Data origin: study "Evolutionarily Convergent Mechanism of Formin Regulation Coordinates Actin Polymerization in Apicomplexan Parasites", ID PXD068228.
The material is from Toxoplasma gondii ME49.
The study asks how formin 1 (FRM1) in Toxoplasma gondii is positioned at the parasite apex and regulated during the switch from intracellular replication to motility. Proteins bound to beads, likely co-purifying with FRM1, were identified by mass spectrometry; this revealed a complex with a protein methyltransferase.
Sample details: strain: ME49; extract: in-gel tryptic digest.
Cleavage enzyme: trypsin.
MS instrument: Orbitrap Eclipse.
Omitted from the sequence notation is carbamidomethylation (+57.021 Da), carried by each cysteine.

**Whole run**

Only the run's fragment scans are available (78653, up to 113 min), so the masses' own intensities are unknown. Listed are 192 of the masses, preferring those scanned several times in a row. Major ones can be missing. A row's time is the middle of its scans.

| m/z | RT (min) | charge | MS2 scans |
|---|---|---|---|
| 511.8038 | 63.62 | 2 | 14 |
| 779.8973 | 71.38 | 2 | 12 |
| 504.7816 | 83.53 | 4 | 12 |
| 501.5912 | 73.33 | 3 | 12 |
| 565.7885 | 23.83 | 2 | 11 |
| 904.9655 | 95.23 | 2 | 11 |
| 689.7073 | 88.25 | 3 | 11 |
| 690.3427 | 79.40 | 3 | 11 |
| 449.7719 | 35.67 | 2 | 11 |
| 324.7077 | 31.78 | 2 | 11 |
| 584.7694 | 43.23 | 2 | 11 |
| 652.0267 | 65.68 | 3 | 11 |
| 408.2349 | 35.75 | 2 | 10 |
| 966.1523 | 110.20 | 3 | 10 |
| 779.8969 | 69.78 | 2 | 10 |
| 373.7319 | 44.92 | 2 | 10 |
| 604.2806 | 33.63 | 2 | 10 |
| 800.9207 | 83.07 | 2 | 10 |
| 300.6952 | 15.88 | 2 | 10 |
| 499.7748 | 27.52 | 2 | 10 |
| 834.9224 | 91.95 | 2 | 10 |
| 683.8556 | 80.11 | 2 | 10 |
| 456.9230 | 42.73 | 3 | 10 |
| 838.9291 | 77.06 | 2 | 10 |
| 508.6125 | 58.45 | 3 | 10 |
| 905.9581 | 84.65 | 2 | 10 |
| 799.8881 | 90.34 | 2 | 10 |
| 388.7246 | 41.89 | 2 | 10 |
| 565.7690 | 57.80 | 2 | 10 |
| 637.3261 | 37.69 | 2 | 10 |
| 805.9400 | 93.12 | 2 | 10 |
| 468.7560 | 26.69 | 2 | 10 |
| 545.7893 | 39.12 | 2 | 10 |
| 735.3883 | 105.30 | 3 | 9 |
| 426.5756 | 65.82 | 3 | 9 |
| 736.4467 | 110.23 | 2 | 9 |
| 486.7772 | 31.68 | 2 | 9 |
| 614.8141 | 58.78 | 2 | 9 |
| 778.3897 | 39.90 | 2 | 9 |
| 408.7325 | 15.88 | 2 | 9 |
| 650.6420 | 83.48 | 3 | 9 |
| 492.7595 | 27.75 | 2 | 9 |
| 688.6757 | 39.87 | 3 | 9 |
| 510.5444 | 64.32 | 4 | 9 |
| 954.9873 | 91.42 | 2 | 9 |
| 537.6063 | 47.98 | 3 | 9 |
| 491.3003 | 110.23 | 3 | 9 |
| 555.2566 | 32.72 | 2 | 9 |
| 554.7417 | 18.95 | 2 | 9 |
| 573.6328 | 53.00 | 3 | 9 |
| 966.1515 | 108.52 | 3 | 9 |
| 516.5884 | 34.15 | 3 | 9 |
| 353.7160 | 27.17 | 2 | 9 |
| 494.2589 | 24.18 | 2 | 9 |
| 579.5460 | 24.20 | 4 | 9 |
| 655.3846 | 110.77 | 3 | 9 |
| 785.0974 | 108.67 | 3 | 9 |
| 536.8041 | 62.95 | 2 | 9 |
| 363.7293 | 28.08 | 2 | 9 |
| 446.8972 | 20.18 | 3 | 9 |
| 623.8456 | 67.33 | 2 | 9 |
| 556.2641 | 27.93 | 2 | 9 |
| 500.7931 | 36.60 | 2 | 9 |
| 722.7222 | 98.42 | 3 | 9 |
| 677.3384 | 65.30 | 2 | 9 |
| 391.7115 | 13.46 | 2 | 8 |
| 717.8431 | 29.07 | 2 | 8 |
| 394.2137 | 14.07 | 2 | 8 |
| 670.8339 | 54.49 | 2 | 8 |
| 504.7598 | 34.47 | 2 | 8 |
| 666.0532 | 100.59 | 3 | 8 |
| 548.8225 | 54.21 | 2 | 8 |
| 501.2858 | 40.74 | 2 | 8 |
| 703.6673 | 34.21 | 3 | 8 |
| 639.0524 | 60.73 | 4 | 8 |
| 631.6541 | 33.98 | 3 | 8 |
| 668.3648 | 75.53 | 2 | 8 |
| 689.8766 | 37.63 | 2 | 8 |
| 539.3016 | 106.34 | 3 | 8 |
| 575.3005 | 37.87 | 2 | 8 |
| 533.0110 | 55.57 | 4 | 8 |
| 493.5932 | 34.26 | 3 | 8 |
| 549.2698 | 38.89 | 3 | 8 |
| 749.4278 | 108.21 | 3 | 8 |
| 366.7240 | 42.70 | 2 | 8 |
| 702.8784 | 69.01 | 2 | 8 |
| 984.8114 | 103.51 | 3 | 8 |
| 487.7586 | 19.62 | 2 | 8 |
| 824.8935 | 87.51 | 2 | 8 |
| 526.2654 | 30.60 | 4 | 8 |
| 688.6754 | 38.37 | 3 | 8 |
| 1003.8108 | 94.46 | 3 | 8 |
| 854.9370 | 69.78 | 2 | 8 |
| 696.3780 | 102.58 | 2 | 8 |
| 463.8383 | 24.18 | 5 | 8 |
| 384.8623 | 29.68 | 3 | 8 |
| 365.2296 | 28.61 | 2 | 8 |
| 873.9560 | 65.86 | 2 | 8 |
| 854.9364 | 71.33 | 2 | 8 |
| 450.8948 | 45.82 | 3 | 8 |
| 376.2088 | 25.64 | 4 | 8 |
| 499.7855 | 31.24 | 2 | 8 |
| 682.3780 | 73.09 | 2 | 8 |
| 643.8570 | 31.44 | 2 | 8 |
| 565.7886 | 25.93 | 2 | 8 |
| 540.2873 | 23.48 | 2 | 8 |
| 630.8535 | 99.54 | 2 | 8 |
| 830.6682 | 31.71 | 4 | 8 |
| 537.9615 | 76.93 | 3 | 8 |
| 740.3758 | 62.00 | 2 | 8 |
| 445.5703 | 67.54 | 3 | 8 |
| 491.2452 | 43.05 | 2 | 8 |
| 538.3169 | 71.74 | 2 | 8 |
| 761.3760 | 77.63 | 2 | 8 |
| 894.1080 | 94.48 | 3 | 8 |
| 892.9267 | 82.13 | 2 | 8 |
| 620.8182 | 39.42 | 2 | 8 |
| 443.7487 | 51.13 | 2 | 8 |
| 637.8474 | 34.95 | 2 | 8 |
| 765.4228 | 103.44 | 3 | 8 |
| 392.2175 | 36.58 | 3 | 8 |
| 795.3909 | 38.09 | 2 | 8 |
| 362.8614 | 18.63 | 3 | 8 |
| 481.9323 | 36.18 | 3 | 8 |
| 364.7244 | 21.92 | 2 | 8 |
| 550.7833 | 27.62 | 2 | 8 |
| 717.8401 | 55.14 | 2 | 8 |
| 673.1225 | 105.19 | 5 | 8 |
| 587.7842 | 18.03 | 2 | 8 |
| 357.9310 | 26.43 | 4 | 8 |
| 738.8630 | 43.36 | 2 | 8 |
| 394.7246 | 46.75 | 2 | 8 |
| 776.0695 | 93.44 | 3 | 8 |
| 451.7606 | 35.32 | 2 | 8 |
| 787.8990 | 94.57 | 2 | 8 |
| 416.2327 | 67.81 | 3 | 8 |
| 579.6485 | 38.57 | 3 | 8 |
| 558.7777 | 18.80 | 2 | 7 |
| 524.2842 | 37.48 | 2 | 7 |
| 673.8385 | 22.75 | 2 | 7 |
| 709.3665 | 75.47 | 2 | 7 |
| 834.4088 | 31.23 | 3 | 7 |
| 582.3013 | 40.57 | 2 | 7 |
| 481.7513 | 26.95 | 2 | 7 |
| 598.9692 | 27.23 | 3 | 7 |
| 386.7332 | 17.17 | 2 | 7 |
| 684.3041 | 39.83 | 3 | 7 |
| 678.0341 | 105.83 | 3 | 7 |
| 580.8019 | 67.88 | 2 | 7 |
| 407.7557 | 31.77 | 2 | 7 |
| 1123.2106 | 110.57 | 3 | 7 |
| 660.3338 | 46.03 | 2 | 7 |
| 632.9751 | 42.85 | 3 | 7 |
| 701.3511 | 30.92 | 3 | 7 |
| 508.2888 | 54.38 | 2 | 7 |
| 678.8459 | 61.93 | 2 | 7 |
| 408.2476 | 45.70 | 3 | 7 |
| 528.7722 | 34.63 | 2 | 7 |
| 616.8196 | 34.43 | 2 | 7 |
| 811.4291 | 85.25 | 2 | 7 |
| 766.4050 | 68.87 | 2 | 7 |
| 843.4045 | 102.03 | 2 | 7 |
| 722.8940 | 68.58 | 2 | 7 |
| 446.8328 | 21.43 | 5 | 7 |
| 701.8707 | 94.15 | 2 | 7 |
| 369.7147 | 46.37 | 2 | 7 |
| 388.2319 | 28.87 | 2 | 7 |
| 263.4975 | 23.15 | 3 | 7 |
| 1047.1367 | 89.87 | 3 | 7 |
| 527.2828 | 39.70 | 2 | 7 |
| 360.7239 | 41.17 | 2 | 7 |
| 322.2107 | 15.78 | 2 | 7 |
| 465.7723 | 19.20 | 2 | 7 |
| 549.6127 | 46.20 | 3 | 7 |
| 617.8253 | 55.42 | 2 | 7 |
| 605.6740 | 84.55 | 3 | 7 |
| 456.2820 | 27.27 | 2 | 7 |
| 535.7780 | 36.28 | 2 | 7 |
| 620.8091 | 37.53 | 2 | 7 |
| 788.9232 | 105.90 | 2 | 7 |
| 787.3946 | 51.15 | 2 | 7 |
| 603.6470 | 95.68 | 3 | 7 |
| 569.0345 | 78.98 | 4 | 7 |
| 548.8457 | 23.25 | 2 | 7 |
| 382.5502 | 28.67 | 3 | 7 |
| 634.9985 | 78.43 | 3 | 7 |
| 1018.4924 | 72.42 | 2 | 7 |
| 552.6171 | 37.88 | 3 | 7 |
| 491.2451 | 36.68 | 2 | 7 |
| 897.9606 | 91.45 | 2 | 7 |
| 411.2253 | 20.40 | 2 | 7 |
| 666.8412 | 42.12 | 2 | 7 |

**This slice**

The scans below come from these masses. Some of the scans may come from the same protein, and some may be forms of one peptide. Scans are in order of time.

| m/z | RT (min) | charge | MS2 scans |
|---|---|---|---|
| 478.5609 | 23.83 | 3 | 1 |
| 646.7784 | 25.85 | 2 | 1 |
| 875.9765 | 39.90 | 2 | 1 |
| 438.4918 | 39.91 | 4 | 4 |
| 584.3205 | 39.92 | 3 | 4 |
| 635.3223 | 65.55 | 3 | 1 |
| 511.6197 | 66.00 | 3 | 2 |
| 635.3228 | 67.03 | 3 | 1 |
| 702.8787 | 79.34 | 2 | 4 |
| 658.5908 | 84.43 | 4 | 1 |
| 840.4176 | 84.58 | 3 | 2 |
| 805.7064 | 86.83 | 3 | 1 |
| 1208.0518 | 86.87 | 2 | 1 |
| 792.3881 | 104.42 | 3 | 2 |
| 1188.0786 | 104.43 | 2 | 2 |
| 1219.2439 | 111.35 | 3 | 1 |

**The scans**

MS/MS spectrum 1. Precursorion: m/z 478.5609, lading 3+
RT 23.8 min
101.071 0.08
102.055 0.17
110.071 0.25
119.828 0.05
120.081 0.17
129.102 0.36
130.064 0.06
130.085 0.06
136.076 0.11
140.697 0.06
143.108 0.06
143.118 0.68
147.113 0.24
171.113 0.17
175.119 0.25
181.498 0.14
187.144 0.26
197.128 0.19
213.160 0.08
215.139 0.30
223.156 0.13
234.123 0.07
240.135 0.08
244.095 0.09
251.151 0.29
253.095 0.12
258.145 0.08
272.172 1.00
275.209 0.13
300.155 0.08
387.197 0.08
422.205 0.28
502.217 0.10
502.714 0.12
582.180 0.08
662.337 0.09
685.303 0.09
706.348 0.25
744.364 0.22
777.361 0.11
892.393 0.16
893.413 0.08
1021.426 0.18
Leading candidate: GLELEDDEEEKK
Confidence in the match: 0.99
From: Heat shock protein HSP90 (HSP90, A0A125YVB7)
Fragment ions: 143.118 -> a(2); 129.102 -> y(1)-H2O; 147.113 -> y(1); 1021.426 -> y(8); 102.055 -> Imm-E; 171.113 -> b(2); 892.393 -> y(7); 275.209 -> y(2); 502.714 -> y(8)-H2O++ M+1; 777.361 -> y(6); 502.217 -> y(8)-H2O++; 662.337 -> y(5); 300.155 -> b(3); 258.145 -> y(4)-H2O++; 130.085 -> y(1)-NH3

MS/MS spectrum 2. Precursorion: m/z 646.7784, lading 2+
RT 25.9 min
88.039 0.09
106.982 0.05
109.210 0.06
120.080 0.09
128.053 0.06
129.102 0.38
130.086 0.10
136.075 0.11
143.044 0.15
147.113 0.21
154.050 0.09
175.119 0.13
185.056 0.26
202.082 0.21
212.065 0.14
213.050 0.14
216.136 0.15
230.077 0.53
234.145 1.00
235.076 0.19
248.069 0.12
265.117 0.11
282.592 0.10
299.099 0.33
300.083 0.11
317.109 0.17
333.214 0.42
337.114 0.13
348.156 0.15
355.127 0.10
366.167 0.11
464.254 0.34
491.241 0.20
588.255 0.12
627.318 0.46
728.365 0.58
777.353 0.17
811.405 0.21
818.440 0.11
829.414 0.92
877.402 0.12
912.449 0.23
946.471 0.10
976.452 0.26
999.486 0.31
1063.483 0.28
Leading candidate: DNSM[Oxidation]TTYMVSK
Confidence in the match: 0.99
From: Heat shock protein HSP90 (HSP90, A0A125YVB7)
Fragment ions: 234.145 -> y(2); 829.414 -> y(7); 728.365 -> y(6); 230.077 -> b(2); 627.318 -> y(5); 333.214 -> y(3); 129.102 -> y(1)-H2O; 464.254 -> y(4); 299.099 -> b(3)-H2O; 999.486 -> y(9)-CH4SO; 1063.483 -> y(9); 976.452 -> y(8); 912.449 -> y(8)-CH4SO; 811.405 -> y(7)-H2O; 147.113 -> y(1); 202.082 -> a(2); 235.076 -> internal SM[Oxidation]; 317.109 -> b(3); 348.156 -> internal TTY-H2O; 216.136 -> y(2)-H2O; 212.065 -> b(2)-H2O; 213.050 -> b(2)-NH3; 300.083 -> b(3)-NH3; 366.167 -> internal TTY; 265.117 -> internal TY; 136.075 -> Imm-Y; 130.086 -> y(1)-NH3; 88.039 -> a(1)

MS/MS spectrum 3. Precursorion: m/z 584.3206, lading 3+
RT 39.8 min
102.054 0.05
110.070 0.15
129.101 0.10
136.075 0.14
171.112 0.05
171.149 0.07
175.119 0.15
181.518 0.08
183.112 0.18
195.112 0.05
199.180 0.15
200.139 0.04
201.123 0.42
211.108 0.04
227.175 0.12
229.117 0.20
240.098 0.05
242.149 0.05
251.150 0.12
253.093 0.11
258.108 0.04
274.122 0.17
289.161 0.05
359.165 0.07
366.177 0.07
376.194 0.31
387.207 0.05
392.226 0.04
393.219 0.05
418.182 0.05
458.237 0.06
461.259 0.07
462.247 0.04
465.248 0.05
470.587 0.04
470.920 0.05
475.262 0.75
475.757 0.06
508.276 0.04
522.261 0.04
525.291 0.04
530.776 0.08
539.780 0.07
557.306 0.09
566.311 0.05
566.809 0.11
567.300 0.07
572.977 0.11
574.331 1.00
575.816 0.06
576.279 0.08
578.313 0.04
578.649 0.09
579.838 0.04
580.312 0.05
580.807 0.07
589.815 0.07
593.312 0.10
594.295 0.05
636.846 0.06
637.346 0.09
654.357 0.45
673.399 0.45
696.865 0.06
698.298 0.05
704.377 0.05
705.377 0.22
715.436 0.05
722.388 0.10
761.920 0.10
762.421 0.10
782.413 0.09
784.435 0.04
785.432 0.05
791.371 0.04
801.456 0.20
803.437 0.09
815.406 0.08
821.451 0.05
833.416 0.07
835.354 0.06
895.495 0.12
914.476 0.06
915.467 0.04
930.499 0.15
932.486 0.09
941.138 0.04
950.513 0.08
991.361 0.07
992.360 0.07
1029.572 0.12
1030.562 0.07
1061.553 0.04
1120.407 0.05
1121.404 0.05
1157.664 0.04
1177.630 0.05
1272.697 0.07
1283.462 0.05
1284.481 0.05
Leading candidate: EVLHDKVEQVVVSNR
Confidence in the match: 0.99
From: Heat shock protein HSP90 (HSP90, A0A125YVB7)
Fragment ions: 574.331 -> y(5); 475.262 -> y(4); 673.399 -> y(6); 201.123 -> a(2); 376.194 -> y(3); 705.377 -> y(12)++; 229.117 -> b(2); 801.456 -> y(7); 930.499 -> y(8); 175.119 -> y(1); 110.070 -> Imm-H; 251.150 -> internal LH; 1029.572 -> y(9); 253.093 -> internal HD; 762.421 -> y(13)++ M+1; 761.920 -> y(13)++; 722.388 -> b(6); 557.306 -> y(5)-NH3; 932.486 -> b(8)-H2O; 637.346 -> y(11)++ M+1; 803.437 -> b(7)-H2O; 578.649 -> p-NH3+++; 576.279 -> b(5)-H2O; 530.776 -> b(9)-H2O++; 580.807 -> b(10)-NH3++; 359.165 -> y(3)-NH3; 366.177 -> internal LHD; 539.780 -> b(9)++; 1272.697 -> y(11); 636.846 -> y(11)++; 696.865 -> y(12)-NH3++; 458.237 -> y(4)-NH3; 102.054 -> a(1); 470.920 -> y(12)+++ M+1; 821.451 -> b(7); 1177.630 -> b(10); 704.377 -> b(6)-H2O; 580.312 -> b(10)-H2O++; 465.248 -> internal VLHD; 289.161 -> y(2); 240.098 -> internal EQ-H2O; 211.108 -> b(2)-H2O; 784.435 -> y(7)-NH3; 578.313 -> p-H2O+++; 470.587 -> y(12)+++; 1157.664 -> y(10); 258.108 -> internal EQ; 392.226 -> y(7)-H2O++

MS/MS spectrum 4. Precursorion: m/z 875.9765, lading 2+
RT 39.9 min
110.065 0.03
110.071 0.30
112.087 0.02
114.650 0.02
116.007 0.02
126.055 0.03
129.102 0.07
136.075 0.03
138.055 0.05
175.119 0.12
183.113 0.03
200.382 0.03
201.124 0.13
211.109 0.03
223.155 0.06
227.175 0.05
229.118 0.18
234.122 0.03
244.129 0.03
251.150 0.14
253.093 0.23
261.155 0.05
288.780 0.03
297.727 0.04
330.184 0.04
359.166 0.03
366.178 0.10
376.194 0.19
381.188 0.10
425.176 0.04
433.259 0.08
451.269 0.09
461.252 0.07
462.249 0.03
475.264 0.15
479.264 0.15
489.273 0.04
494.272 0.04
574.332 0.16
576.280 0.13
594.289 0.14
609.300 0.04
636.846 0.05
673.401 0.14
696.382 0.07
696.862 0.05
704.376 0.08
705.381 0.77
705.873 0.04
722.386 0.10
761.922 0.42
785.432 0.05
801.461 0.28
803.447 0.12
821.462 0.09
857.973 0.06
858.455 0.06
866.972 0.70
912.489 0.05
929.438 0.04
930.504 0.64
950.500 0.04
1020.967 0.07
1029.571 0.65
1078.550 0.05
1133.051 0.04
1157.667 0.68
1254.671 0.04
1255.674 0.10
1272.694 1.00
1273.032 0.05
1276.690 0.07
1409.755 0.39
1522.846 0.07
Same neutral mass as scan 3, in a different charge state and at about the same time. Shared peaks include that scan's y(7), y(8), y(9), y(10), y(11), y(11)++, y(12)++ and y(13)++.
Leading candidate: EVLHDKVEQVVVSNR
Confidence in the match: 0.99
From: Heat shock protein HSP90 (HSP90, A0A125YVB7)
Fragment ions: 1272.694 -> y(11); 705.381 -> y(12)++; 866.972 -> p-H2O++; 1157.667 -> y(10); 1029.571 -> y(9); 930.504 -> y(8); 761.922 -> y(13)++; 1409.755 -> y(12); 110.071 -> Imm-H; 801.461 -> y(7); 253.093 -> internal HD; 376.194 -> y(3); 229.118 -> b(2); 574.332 -> y(5); 475.264 -> y(4); 479.264 -> b(4); 251.150 -> internal LH; 594.289 -> b(5); 673.401 -> y(6); 201.124 -> a(2); 576.280 -> b(5)-H2O; 175.119 -> y(1); 803.447 -> b(7)-H2O; 366.178 -> internal LHD; 381.188 -> internal HDK; 722.386 -> b(6); 1255.674 -> y(11)-NH3; 451.269 -> a(4); 821.462 -> b(7); 704.376 -> b(6)-H2O; 461.252 -> b(4)-H2O; 1276.690 -> b(11); 696.382 -> y(12)-H2O++; 1522.846 -> y(13); 223.155 -> internal LH-CO; 912.489 -> y(8)-H2O; 1078.550 -> b(9); 696.862 -> y(12)-NH3++; 636.846 -> y(11)++; 1254.671 -> y(11)-H2O; 494.272 -> internal LHDK; 950.500 -> b(8); 359.166 -> y(3)-NH3; 211.109 -> b(2)-H2O; 244.129 -> internal DK; 112.087 -> Imm-R-NH3

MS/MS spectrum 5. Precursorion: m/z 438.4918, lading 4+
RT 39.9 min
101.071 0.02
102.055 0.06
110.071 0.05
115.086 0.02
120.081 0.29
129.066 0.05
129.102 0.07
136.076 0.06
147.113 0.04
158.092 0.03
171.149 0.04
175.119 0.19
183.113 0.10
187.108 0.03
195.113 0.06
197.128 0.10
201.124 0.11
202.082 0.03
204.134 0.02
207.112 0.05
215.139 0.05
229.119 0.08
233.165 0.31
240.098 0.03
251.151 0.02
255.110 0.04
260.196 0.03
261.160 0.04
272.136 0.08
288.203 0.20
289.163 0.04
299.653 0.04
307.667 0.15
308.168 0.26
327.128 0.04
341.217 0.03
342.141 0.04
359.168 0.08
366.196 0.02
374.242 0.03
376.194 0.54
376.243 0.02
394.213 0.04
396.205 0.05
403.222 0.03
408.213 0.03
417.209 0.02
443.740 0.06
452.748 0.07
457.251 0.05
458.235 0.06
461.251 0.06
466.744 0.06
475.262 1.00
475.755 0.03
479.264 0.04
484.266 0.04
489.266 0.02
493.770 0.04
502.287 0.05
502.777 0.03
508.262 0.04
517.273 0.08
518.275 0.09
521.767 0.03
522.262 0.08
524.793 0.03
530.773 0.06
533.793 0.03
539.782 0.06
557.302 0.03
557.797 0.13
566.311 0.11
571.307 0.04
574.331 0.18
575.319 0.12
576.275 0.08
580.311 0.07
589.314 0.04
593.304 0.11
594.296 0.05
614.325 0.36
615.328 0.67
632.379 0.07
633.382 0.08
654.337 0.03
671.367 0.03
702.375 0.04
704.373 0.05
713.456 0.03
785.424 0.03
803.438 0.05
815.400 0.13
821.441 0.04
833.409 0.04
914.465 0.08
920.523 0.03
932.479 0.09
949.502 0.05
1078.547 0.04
The same neutral mass as scan 4, in a different charge state and at about the same time. Shared peaks include scan 4's b(2), b(4), b(5), b(9), y(1), y(3), y(4) and y(5).
Leading candidate: EVLHDKVEQVVVSNR
Confidence in the match: 0.99
From: Heat shock protein HSP90 (HSP90, A0A125YVB7)
Fragment ions: 475.262 -> y(4); 376.194 -> y(3); 175.119 -> y(1); 574.331 -> y(5); 201.124 -> a(2); 932.479 -> b(8)-H2O; 272.136 -> y(2)-NH3; 576.275 -> b(5)-H2O; 229.119 -> b(2); 359.168 -> y(3)-NH3; 580.311 -> b(10)-H2O++; 530.773 -> b(9)-H2O++; 102.055 -> a(1); 466.744 -> b(8)-H2O++; 461.251 -> b(4)-H2O; 539.782 -> b(9)++; 458.235 -> y(4)-NH3; 457.251 -> y(4)-H2O; 803.438 -> b(7)-H2O; 704.373 -> b(6)-H2O; 110.071 -> Imm-H; 594.296 -> b(5); 1078.547 -> b(9); 479.264 -> b(4); 289.163 -> y(2); 821.441 -> b(7); 589.314 -> b(10)++; 158.092 -> y(1)-NH3; 557.302 -> y(5)-NH3; 475.755 -> b(8)++; 101.071 -> Imm-Q

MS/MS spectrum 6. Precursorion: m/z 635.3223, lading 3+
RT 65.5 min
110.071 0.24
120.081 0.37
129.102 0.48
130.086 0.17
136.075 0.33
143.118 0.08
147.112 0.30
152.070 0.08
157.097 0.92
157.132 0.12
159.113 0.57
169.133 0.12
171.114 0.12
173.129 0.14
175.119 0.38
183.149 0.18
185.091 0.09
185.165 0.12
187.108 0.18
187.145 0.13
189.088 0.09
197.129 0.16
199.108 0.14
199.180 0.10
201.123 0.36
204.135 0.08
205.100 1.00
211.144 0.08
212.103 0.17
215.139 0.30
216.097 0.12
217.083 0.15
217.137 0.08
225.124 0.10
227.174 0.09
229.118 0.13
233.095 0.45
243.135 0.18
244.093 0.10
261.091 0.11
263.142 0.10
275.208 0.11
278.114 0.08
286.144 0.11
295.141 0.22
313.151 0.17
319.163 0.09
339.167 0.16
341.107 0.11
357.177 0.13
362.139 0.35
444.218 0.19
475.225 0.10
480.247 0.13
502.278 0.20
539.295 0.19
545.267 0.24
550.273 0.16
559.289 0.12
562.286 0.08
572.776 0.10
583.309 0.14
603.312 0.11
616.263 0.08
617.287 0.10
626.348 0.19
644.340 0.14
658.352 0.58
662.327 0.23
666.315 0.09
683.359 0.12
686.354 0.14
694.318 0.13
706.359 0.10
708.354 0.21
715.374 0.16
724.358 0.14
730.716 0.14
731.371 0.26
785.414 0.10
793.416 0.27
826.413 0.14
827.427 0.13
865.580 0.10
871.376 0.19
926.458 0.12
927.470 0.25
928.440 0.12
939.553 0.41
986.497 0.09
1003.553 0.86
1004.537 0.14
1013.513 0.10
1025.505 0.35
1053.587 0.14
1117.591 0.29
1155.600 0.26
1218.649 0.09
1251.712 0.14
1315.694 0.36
Leading candidate: TMEINPTNPIM[Oxidation]EELKK
Confidence in the match: 0.99
From: Heat shock protein HSP90 (HSP90, A0A125YVB7)
Fragment ions: 205.100 -> a(2); 1003.553 -> y(8); 658.352 -> y(11)++; 129.102 -> y(1)-H2O; 233.095 -> b(2); 939.553 -> y(8)-CH4SO; 1315.694 -> y(11); 362.139 -> b(3); 147.112 -> y(1); 1117.591 -> y(9); 793.416 -> y(6); 295.141 -> internal NPT-H2O; 502.278 -> y(8)++; 626.348 -> y(11)-CH4SO++; 130.086 -> y(1)-NH3; 313.151 -> internal NPT; 715.374 -> y(12)++; 339.167 -> internal EIN-H2O; 357.177 -> internal EIN; 827.427 -> y(14)-H2O++; 275.208 -> y(2); 475.225 -> b(4); 706.359 -> y(12)-H2O++; 1218.649 -> y(10); 616.263 -> internal PIM[Oxidation]EE

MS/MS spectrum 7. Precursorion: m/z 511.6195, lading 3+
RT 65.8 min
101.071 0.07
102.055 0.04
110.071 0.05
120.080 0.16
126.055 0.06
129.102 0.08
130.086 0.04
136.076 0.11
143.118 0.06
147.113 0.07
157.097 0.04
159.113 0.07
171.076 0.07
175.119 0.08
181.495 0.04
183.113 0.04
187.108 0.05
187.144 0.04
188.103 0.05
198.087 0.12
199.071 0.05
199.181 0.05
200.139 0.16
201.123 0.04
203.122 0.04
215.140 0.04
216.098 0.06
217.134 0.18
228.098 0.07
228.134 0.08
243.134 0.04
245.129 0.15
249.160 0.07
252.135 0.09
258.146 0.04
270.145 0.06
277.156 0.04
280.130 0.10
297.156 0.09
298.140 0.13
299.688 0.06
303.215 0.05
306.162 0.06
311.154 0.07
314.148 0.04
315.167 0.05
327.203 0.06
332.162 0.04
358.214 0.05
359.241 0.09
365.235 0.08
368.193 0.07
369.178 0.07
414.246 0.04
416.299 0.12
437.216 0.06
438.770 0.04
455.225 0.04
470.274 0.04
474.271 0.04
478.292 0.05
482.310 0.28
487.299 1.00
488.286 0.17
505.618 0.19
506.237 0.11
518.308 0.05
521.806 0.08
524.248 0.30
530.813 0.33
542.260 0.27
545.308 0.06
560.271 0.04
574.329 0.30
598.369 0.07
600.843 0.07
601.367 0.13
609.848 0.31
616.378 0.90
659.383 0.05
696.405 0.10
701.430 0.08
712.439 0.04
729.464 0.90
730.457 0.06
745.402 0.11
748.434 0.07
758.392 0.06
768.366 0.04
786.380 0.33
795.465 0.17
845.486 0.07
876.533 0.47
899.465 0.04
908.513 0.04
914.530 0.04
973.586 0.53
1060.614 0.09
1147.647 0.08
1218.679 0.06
Leading candidate: QSVASSPFLEALRK
Confidence in the match: 0.99
From: Heat shock protein HSP90 (HSP90, A0A125YVB7)
Fragment ions: 487.299 -> y(8)++; 729.464 -> y(6); 616.378 -> y(5); 973.586 -> y(8); 876.533 -> y(7); 530.813 -> y(9)++; 786.380 -> b(8)-H2O; 609.848 -> y(11)++; 574.329 -> y(10)++; 542.260 -> b(6)-H2O; 505.618 -> p-H2O+++; 217.134 -> internal PF-CO; 200.139 -> y(3)-NH3++; 120.080 -> Imm-F; 245.129 -> internal PF; 298.140 -> b(3)-NH3; 416.299 -> y(3); 198.087 -> b(2)-H2O; 297.156 -> b(3)-H2O; 1060.614 -> y(9); 1147.647 -> y(10); 129.102 -> y(1)-H2O; 365.235 -> y(6)++; 521.806 -> y(9)-H2O++; 598.369 -> y(5)-H2O; 101.071 -> a(1); 368.193 -> b(4)-H2O; 369.178 -> b(4)-NH3; 600.843 -> y(11)-H2O++; 147.113 -> y(1); 159.113 -> internal SV-CO; 299.688 -> y(5)-H2O++; 1218.679 -> y(11); 216.098 -> b(2); 187.108 -> internal SV; 358.214 -> internal PFL; 659.383 -> y(12)++; 478.292 -> y(8)-H2O++; 188.103 -> a(2); 199.071 -> b(2)-NH3; 303.215 -> y(2); 315.167 -> b(3); 258.146 -> internal SVA; 455.225 -> b(5)-H2O; 314.148 -> internal SPF-H2O; 438.770 -> y(7)++; 332.162 -> internal SPF; 560.271 -> b(6); 102.055 -> Imm-E; 243.134 -> internal LE; 215.140 -> internal LE-CO; 470.274 -> internal EALR; 712.439 -> y(6)-NH3; 130.086 -> y(1)-NH3; 899.465 -> b(9)-H2O

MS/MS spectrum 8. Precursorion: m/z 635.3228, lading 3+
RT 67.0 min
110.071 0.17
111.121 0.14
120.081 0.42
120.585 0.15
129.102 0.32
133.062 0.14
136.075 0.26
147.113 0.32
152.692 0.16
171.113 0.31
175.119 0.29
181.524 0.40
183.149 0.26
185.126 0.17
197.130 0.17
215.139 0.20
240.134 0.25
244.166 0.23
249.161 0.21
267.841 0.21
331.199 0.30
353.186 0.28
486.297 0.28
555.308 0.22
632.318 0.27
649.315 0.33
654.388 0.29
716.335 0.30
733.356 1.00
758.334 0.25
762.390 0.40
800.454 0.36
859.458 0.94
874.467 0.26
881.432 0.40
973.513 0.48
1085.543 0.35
Leading candidate: KTM[Oxidation]EINPTNPIMEELK
Confidence in the match: 0.90
From: Heat shock protein HSP90 (HSP90, A0A125YVB7)
Fragment ions: 733.356 -> b(6); 859.458 -> y(7); 973.513 -> y(8); 649.315 -> y(5); 147.113 -> y(1); 129.102 -> y(1)-H2O; 716.335 -> b(6)-NH3

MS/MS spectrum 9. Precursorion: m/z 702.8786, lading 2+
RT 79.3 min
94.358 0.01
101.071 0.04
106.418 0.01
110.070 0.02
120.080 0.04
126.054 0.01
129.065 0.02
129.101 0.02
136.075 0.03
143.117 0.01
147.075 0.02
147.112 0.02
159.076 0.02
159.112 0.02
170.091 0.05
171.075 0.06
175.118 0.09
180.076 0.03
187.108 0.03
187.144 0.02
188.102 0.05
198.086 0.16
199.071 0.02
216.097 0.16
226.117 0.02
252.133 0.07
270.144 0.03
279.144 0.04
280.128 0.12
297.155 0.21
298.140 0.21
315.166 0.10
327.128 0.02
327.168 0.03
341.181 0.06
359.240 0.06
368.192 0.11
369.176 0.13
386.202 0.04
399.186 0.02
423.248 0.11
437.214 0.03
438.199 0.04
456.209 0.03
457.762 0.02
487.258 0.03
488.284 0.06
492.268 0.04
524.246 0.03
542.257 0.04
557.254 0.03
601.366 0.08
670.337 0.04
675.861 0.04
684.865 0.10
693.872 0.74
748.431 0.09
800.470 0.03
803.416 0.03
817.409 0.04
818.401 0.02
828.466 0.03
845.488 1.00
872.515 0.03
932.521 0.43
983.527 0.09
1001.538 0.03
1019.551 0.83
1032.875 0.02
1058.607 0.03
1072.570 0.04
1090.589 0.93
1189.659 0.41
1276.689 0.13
Relative to scan 7, this peptide measures about 128.09 Da lighter. Recurring here: that scan's b(2) and b(3). Moved by the same mass: that scan's y(2) to 175.118 (y(1) here), y(5) to 488.284 (y(4) here), y(6) to 601.366 (y(5) here), y(7) to 748.431 (y(6) here), y(8) to 845.488 (y(7) here).
Leading candidate: QSVASSPFLEALR
Confidence in the match: 0.99
From: Heat shock protein HSP90 (HSP90, A0A125YVB7)
Fragment ions: 845.488 -> y(7); 1090.589 -> y(10); 1019.551 -> y(9); 693.872 -> p-H2O++; 932.521 -> y(8); 1189.659 -> y(11); 297.155 -> b(3)-H2O; 298.140 -> b(3)-NH3; 198.086 -> b(2)-H2O; 216.097 -> b(2); 369.176 -> b(4)-NH3; 1276.689 -> y(12); 368.192 -> b(4)-H2O; 423.248 -> y(7)++; 315.166 -> b(3); 748.431 -> y(6); 175.118 -> y(1); 601.366 -> y(5); 488.284 -> y(4); 359.240 -> y(3); 188.102 -> a(2); 120.080 -> Imm-F; 386.202 -> b(4); 542.257 -> b(6)-H2O; 1072.570 -> y(10)-H2O; 101.071 -> a(1); 487.258 -> internal PFLE; 456.209 -> b(5)-NH3; 187.108 -> internal SV; 1001.538 -> y(9)-H2O; 828.466 -> y(7)-NH3; 457.762 -> y(8)-H2O++; 199.071 -> b(2)-NH3; 159.076 -> internal AS; 159.112 -> internal SV-CO

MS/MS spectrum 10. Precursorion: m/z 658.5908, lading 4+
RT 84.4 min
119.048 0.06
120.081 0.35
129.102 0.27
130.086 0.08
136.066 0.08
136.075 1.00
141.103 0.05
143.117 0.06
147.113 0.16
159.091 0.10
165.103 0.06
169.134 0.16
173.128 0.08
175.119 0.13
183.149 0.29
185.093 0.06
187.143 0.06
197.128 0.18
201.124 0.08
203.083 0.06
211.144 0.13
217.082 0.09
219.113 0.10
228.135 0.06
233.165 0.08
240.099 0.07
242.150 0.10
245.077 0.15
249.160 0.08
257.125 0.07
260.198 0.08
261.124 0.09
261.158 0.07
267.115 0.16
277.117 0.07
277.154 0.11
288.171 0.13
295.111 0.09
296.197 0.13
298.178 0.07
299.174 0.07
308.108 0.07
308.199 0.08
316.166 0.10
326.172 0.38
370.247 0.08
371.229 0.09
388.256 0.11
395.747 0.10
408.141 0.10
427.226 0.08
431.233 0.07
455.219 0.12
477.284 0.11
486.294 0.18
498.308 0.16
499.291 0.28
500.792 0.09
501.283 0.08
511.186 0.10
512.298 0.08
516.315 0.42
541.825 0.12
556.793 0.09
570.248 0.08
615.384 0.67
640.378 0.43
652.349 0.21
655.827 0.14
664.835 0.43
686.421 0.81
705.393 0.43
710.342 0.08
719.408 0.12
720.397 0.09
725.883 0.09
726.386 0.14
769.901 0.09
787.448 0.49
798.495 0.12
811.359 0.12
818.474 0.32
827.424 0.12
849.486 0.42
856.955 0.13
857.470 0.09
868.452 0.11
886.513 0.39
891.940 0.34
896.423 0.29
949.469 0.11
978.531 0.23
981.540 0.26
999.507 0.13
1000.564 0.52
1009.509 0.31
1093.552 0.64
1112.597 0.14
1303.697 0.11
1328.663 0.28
Leading candidate: KKGYEVIYMTDPIDEYAVQQLK
Confidence in the match: 0.99
From: Heat shock protein HSP90 (HSP90, A0A125YVB7)
Fragment ions: 136.075 -> Imm-Y; 686.421 -> y(6); 615.384 -> y(5); 1093.552 -> y(9); 705.393 -> b(6); 664.835 -> b(11)++; 516.315 -> y(4); 849.486 -> y(7); 326.172 -> internal DPI; 891.940 -> b(15)++; 818.474 -> b(7); 183.149 -> internal PI-CO; 499.291 -> y(4)-NH3; 1328.663 -> b(11); 129.102 -> b(2)++; 981.540 -> b(8); 978.531 -> y(8); 652.349 -> y(11)++; 267.115 -> internal YM-CO; 147.113 -> y(1); 498.308 -> y(4)-H2O; 245.077 -> internal DE; 1112.597 -> b(9); 655.827 -> b(11)-H2O++; 211.144 -> internal PI; 827.424 -> b(14)++; 1303.697 -> y(11); 477.284 -> b(4); 277.154 -> internal IY; 388.256 -> y(3); 408.141 -> internal DEY; 511.186 -> internal YMTD; 242.150 -> internal QL; 556.793 -> b(9)++; 217.082 -> internal TD; 371.229 -> y(3)-NH3; 295.111 -> internal YM; 769.901 -> b(13)++; 260.198 -> y(2); 370.247 -> y(3)-H2O; 249.160 -> internal IY-CO; 130.086 -> y(1)-NH3; 308.199 -> y(5)++; 299.174 -> internal AVQ; 257.125 -> internal QQ; 228.135 -> internal VQ

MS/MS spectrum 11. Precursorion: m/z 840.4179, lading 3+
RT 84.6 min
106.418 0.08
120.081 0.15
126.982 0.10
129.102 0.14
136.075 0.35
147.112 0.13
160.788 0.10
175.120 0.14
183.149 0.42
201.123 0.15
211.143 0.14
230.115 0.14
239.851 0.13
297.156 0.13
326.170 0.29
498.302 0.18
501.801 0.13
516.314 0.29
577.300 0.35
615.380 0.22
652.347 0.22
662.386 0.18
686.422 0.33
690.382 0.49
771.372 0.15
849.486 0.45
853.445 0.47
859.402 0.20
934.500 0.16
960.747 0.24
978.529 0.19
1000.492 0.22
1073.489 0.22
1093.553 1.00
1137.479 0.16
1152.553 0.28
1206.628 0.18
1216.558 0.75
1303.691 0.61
Against scan 10, this peptide measures about 112.10 Da lighter. The peaks in common include scan 10's y(4), y(5), y(6), y(7), y(8), y(9), y(11) and y(11)++. Moved by the same mass, divided by the ion's charge: that scan's b(9) to 1000.492 (b(8) here), b(11) to 1216.558 (b(10) here), b(14)++ to 771.372 (b(13)++ here).
Leading candidate: KGYEVIYM[Oxidation]TDPIDEYAVQQLK
Confidence in the match: 0.99
From: Heat shock protein HSP90 (HSP90, A0A125YVB7)
Fragment ions: 1093.553 -> y(9); 1216.558 -> b(10); 1303.691 -> y(11); 690.382 -> b(6); 853.445 -> b(7); 849.486 -> y(7); 183.149 -> internal PI-CO; 136.075 -> Imm-Y; 577.300 -> b(5); 686.422 -> y(6); 326.170 -> internal DPI; 516.314 -> y(4); 1152.553 -> b(10)-CH4SO; 1000.492 -> b(8); 615.380 -> y(5); 652.347 -> y(11)++; 978.529 -> y(8); 662.386 -> a(6); 498.302 -> y(4)-H2O; 1206.628 -> y(10); 771.372 -> b(13)++; 129.102 -> y(1)-H2O; 211.143 -> internal PI; 147.112 -> y(1)

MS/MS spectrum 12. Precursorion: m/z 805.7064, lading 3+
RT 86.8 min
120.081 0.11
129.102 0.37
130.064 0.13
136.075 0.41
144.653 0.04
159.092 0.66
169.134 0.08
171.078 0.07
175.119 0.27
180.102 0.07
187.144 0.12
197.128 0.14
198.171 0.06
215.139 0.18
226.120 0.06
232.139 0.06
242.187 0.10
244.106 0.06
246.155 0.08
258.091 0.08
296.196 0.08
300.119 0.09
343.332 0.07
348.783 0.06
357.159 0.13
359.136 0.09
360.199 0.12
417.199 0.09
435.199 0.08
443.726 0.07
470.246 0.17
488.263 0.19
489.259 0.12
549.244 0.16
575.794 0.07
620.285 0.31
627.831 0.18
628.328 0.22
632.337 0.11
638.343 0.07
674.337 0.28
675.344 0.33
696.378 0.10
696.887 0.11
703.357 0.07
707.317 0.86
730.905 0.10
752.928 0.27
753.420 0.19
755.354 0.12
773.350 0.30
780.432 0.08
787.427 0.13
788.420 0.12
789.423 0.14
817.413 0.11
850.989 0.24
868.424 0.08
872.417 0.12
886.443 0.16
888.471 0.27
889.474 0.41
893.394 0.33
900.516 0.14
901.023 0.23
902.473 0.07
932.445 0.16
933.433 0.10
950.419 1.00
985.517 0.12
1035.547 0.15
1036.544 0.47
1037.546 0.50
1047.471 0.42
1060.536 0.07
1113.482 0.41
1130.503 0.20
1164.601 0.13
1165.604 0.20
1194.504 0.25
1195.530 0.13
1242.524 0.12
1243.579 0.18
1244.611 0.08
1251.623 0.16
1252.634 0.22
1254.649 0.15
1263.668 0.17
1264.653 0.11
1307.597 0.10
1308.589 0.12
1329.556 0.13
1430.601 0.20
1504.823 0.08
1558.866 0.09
Leading candidate: ITDSPCVLVTSEYGWSANMER
Confidence in the match: 0.99
From: Heat shock protein HSP90 (HSP90, A0A125YVB7)
Fragment ions: 950.419 -> y(8); 707.317 -> y(6); 159.092 -> Imm-W; 1113.482 -> y(9); 136.075 -> Imm-Y; 893.394 -> y(7); 620.285 -> y(5); 773.350 -> b(7); 175.119 -> y(1); 1430.601 -> y(12); 215.139 -> b(2); 470.246 -> internal PCVL; 549.244 -> y(4); 886.443 -> b(8); 197.128 -> b(2)-H2O; 1329.556 -> y(11); 357.159 -> internal PCV; 1242.524 -> y(10); 985.517 -> b(9); 187.144 -> a(2); 417.199 -> b(4); 300.119 -> internal DSP; 868.424 -> b(8)-H2O; 435.199 -> y(3)
Looks chimeric with: LKPGVEKDPQLGELPVVILM[Oxidation]DDNNTELAR (4+), giving 242.187 -> b(2); 246.155 -> y(2); 817.413 -> y(7); 932.445 -> y(8); 1047.471 -> y(9); 1194.504 -> y(10); 1307.597 -> y(11)

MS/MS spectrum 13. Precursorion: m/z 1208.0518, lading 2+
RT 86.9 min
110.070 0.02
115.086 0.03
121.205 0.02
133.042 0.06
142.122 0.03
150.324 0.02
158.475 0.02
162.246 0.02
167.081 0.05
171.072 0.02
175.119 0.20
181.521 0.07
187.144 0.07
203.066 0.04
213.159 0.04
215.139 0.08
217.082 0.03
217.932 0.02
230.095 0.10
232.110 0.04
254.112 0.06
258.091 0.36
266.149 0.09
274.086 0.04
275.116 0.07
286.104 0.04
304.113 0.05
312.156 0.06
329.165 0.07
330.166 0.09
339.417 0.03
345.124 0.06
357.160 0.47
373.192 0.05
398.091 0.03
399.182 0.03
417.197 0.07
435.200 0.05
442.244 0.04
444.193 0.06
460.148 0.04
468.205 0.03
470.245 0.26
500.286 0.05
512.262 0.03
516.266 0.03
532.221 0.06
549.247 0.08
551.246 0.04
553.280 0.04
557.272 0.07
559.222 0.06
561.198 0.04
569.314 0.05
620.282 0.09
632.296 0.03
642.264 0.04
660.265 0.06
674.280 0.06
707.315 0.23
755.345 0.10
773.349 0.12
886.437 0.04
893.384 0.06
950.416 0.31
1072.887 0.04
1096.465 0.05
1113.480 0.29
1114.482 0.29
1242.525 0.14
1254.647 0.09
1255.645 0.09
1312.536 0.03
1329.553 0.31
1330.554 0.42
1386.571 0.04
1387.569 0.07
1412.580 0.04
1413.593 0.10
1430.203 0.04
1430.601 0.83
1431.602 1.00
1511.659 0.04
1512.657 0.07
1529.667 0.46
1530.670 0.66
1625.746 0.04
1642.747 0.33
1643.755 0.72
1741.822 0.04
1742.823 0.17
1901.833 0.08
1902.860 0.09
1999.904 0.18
The same neutral mass as scan 12, in a different charge state and at about the same time. The peaks in common include that scan's y(5), y(6), y(7), y(8), y(9), y(10), y(11) and y(12).
Leading candidate: ITDSPCVLVTSEYGWSANMER
Confidence in the match: 0.99
From: Heat shock protein HSP90 (HSP90, A0A125YVB7)
Fragment ions: 1431.602 -> y(12) M+1; 1430.601 -> y(12); 1530.670 -> y(13) M+1; 357.160 -> internal PCV; 1529.667 -> y(13); 1330.554 -> y(11) M+1; 258.091 -> internal PC; 1642.747 -> y(14); 1329.553 -> y(11); 950.416 -> y(8); 1114.482 -> y(9) M+1; 1113.480 -> y(9); 470.245 -> internal PCVL; 707.315 -> y(6); 175.119 -> y(1); 1242.525 -> y(10); 773.349 -> b(7); 755.345 -> b(7)-H2O; 230.095 -> internal PC-CO; 330.166 -> b(3); 620.282 -> y(5); 1901.833 -> y(16); 215.139 -> b(2); 549.247 -> y(4); 417.197 -> b(4); 1512.657 -> y(13)-NH3; 187.144 -> a(2); 133.042 -> Imm-C(cam); 893.384 -> y(7); 345.124 -> internal SPC; 532.221 -> y(4)-NH3; 312.156 -> b(3)-H2O; 674.280 -> b(6); 444.193 -> internal SPCV; 304.113 -> internal TDS; 373.192 -> internal CVL; 569.314 -> internal PCVLV; 435.200 -> y(3); 460.148 -> internal DSPC; 203.066 -> internal DS; 1511.659 -> y(13)-H2O; 286.104 -> internal TDS-H2O; 1412.580 -> y(12)-H2O; 213.159 -> internal VL; 1741.822 -> y(15); 886.437 -> b(8); 1312.536 -> y(11)-NH3; 217.082 -> internal TD

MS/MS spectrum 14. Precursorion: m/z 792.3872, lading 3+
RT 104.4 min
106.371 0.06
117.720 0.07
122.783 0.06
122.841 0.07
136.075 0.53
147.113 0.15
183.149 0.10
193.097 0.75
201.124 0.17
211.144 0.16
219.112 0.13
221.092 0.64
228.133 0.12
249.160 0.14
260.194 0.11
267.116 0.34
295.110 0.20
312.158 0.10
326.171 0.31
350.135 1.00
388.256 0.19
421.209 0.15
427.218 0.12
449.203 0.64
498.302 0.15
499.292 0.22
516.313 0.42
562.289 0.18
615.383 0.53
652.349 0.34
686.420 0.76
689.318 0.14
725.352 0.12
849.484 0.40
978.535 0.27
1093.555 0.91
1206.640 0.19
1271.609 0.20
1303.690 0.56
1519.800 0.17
Compared with scan 10, this peptide measures about 256.19 Da lighter. Recurring here: that scan's y(4), y(5), y(6), y(7), y(8), y(9), y(11) and y(11)++. Moved by the same mass: scan 10's b(4) to 221.092 (b(2) here), b(6) to 449.203 (b(4) here), b(7) to 562.289 (b(5) here), b(8) to 725.352 (b(6) here).
Leading candidate: GYEVIYMTDPIDEYAVQQLK
Confidence in the match: 0.99
From: Heat shock protein HSP90 (HSP90, A0A125YVB7)
Fragment ions: 350.135 -> b(3); 1093.555 -> y(9); 686.420 -> y(6); 193.097 -> a(2); 449.203 -> b(4); 221.092 -> b(2); 1303.690 -> y(11); 136.075 -> Imm-Y; 615.383 -> y(5); 516.313 -> y(4); 849.484 -> y(7); 267.116 -> internal YM-CO; 652.349 -> y(11)++; 326.171 -> internal DPI; 978.535 -> y(8); 499.292 -> y(4)-NH3; 295.110 -> internal YM; 1206.640 -> y(10); 388.256 -> y(3); 562.289 -> b(5); 211.144 -> internal PI; 147.113 -> y(1); 421.209 -> a(4); 498.302 -> y(4)-H2O; 689.318 -> internal PIDEYA; 427.218 -> internal TDPI; 725.352 -> b(6); 228.133 -> internal VQ; 260.194 -> y(2); 183.149 -> internal PI-CO

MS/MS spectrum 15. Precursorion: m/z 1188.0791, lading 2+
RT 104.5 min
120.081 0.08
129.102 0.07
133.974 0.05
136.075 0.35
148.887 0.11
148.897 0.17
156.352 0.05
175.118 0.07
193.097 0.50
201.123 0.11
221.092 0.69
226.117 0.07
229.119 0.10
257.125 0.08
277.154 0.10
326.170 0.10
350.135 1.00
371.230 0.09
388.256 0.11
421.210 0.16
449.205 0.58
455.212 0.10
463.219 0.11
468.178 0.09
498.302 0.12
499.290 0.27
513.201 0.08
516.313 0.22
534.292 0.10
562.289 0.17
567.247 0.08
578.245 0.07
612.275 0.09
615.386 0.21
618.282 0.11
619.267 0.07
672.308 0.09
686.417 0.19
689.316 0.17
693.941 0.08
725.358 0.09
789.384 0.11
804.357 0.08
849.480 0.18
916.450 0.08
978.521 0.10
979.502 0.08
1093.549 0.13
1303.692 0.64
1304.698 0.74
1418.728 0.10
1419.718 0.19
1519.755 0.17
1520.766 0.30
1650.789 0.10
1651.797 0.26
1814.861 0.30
Same neutral mass as scan 14, in a different charge state and at about the same time. Shared peaks include that scan's y(3), y(4), y(5), y(6), y(7), y(8), y(9) and y(11).
Leading candidate: GYEVIYMTDPIDEYAVQQLK
Confidence in the match: 0.99
From: Heat shock protein HSP90 (HSP90, A0A125YVB7)
Fragment ions: 350.135 -> b(3); 1304.698 -> y(11) M+1; 221.092 -> b(2); 1303.692 -> y(11); 449.205 -> b(4); 193.097 -> a(2); 136.075 -> Imm-Y; 1520.766 -> y(13) M+1; 499.290 -> y(4)-NH3; 516.313 -> y(4); 615.386 -> y(5); 686.417 -> y(6); 849.480 -> y(7); 1519.755 -> y(13); 689.316 -> internal PIDEYA; 562.289 -> b(5); 421.210 -> a(4); 1093.549 -> y(9); 498.302 -> y(4)-H2O; 463.219 -> internal EYAV; 618.282 -> internal PIDEY; 201.123 -> internal EV-CO; 388.256 -> y(3); 1418.728 -> y(12); 978.521 -> y(8); 229.119 -> internal EV; 326.170 -> internal DPI; 455.212 -> internal PIDE; 1650.789 -> y(14); 277.154 -> internal IY; 534.292 -> a(5); 371.230 -> y(3)-NH3; 725.358 -> b(6); 257.125 -> internal QQ; 129.102 -> y(1)-H2O

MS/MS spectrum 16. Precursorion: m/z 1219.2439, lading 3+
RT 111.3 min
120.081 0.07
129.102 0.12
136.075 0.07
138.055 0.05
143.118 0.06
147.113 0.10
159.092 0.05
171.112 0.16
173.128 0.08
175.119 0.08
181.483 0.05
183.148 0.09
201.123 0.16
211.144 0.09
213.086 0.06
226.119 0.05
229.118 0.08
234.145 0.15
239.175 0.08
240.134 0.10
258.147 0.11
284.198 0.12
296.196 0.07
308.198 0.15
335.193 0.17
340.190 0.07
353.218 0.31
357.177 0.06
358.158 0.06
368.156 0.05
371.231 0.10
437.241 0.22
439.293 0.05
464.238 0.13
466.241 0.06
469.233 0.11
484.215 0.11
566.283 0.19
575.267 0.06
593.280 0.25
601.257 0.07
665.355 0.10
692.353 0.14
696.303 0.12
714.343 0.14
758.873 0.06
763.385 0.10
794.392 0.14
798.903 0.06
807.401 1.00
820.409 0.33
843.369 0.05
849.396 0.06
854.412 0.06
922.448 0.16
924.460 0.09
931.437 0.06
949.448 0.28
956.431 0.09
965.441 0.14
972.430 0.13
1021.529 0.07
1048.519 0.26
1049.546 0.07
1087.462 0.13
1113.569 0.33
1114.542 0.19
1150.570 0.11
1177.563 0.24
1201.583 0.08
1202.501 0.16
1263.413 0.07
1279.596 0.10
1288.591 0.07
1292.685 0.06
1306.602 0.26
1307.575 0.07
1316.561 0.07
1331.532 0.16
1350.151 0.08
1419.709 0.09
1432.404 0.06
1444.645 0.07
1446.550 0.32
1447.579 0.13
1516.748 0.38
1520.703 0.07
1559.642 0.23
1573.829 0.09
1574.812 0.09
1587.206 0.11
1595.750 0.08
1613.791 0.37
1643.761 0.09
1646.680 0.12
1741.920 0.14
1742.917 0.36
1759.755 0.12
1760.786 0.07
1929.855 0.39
Leading candidate: LGLSIDEDDEELRAEEDLPPLEEVEGAVEETSK
Confidence in the match: 0.99
From: Heat shock protein HSP90 (HSP90, A0A125YVB7)
Fragment ions: 807.401 -> y(15)++; 1929.855 -> b(17); 1516.748 -> y(14); 1613.791 -> y(15); 820.409 -> y(8); 353.218 -> b(4)-H2O; 949.448 -> y(9); 1048.519 -> y(10); 1306.602 -> y(12); 593.280 -> y(5); 1177.563 -> y(11); 437.241 -> internal PPLE; 566.283 -> internal PPLEE; 335.193 -> y(3); 171.112 -> b(2); 201.123 -> internal LS; 308.198 -> internal LPP; 234.145 -> y(2); 965.441 -> b(17)++; 692.353 -> y(6); 464.238 -> y(4); 284.198 -> b(3); 129.102 -> y(1)-H2O; 258.147 -> internal GLS; 469.233 -> internal PLEE; 665.355 -> internal PPLEEV; 371.231 -> b(4); 240.134 -> internal GLS-H2O; 147.113 -> y(1); 763.385 -> y(7); 183.148 -> internal LP-CO; 956.431 -> b(17)-H2O++; 1419.709 -> y(13); 211.144 -> internal LP; 173.128 -> internal LS-CO; 229.118 -> internal ID; 1288.591 -> y(12)-H2O; 340.190 -> internal PLE; 1520.703 -> y(27)-NH3++; 143.118 -> a(2); 357.177 -> internal VEGA; 575.267 -> y(5)-H2O; 758.873 -> y(14)++; 931.437 -> y(9)-H2O; 159.092 -> y(3)-H2O++

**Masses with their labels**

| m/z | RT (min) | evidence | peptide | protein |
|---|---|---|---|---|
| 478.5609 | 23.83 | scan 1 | GLELEDDEEEKK | HSP90 |
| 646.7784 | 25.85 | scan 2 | DNSM[Oxidation]TTYMVSK | HSP90 |
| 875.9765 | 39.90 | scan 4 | EVLHDKVEQVVVSNR | HSP90 |
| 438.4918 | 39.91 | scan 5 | EVLHDKVEQVVVSNR | HSP90 |
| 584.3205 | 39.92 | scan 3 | EVLHDKVEQVVVSNR | HSP90 |
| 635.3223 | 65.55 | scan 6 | TMEINPTNPIM[Oxidation]EELKK | HSP90 |
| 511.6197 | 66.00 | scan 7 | QSVASSPFLEALRK | HSP90 |
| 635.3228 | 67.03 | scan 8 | KTM[Oxidation]EINPTNPIMEELK | HSP90 |
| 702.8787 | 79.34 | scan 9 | QSVASSPFLEALR | HSP90 |
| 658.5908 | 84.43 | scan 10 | KKGYEVIYMTDPIDEYAVQQLK | HSP90 |
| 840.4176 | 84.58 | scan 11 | KGYEVIYM[Oxidation]TDPIDEYAVQQLK | HSP90 |
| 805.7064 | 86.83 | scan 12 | ITDSPCVLVTSEYGWSANMER | HSP90 |
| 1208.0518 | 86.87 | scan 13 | ITDSPCVLVTSEYGWSANMER | HSP90 |
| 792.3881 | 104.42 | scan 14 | GYEVIYMTDPIDEYAVQQLK | HSP90 |
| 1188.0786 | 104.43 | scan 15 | GYEVIYMTDPIDEYAVQQLK | HSP90 |
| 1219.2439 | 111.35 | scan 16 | LGLSIDEDDEELRAEEDLPPLEEVEGAVEETSK | HSP90 |

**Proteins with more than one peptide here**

- Scans 1, 2, 3, 4, 5, 6, 7, 8, 9, 10, 11, 12, 13, 14, 15 and 16: 12 peptides of Heat shock protein HSP90 (HSP90, A0A125YVB7). These scans cover residues 477-511, 525-536, 554-589, 598-625 and 671-703 of its 708 residues.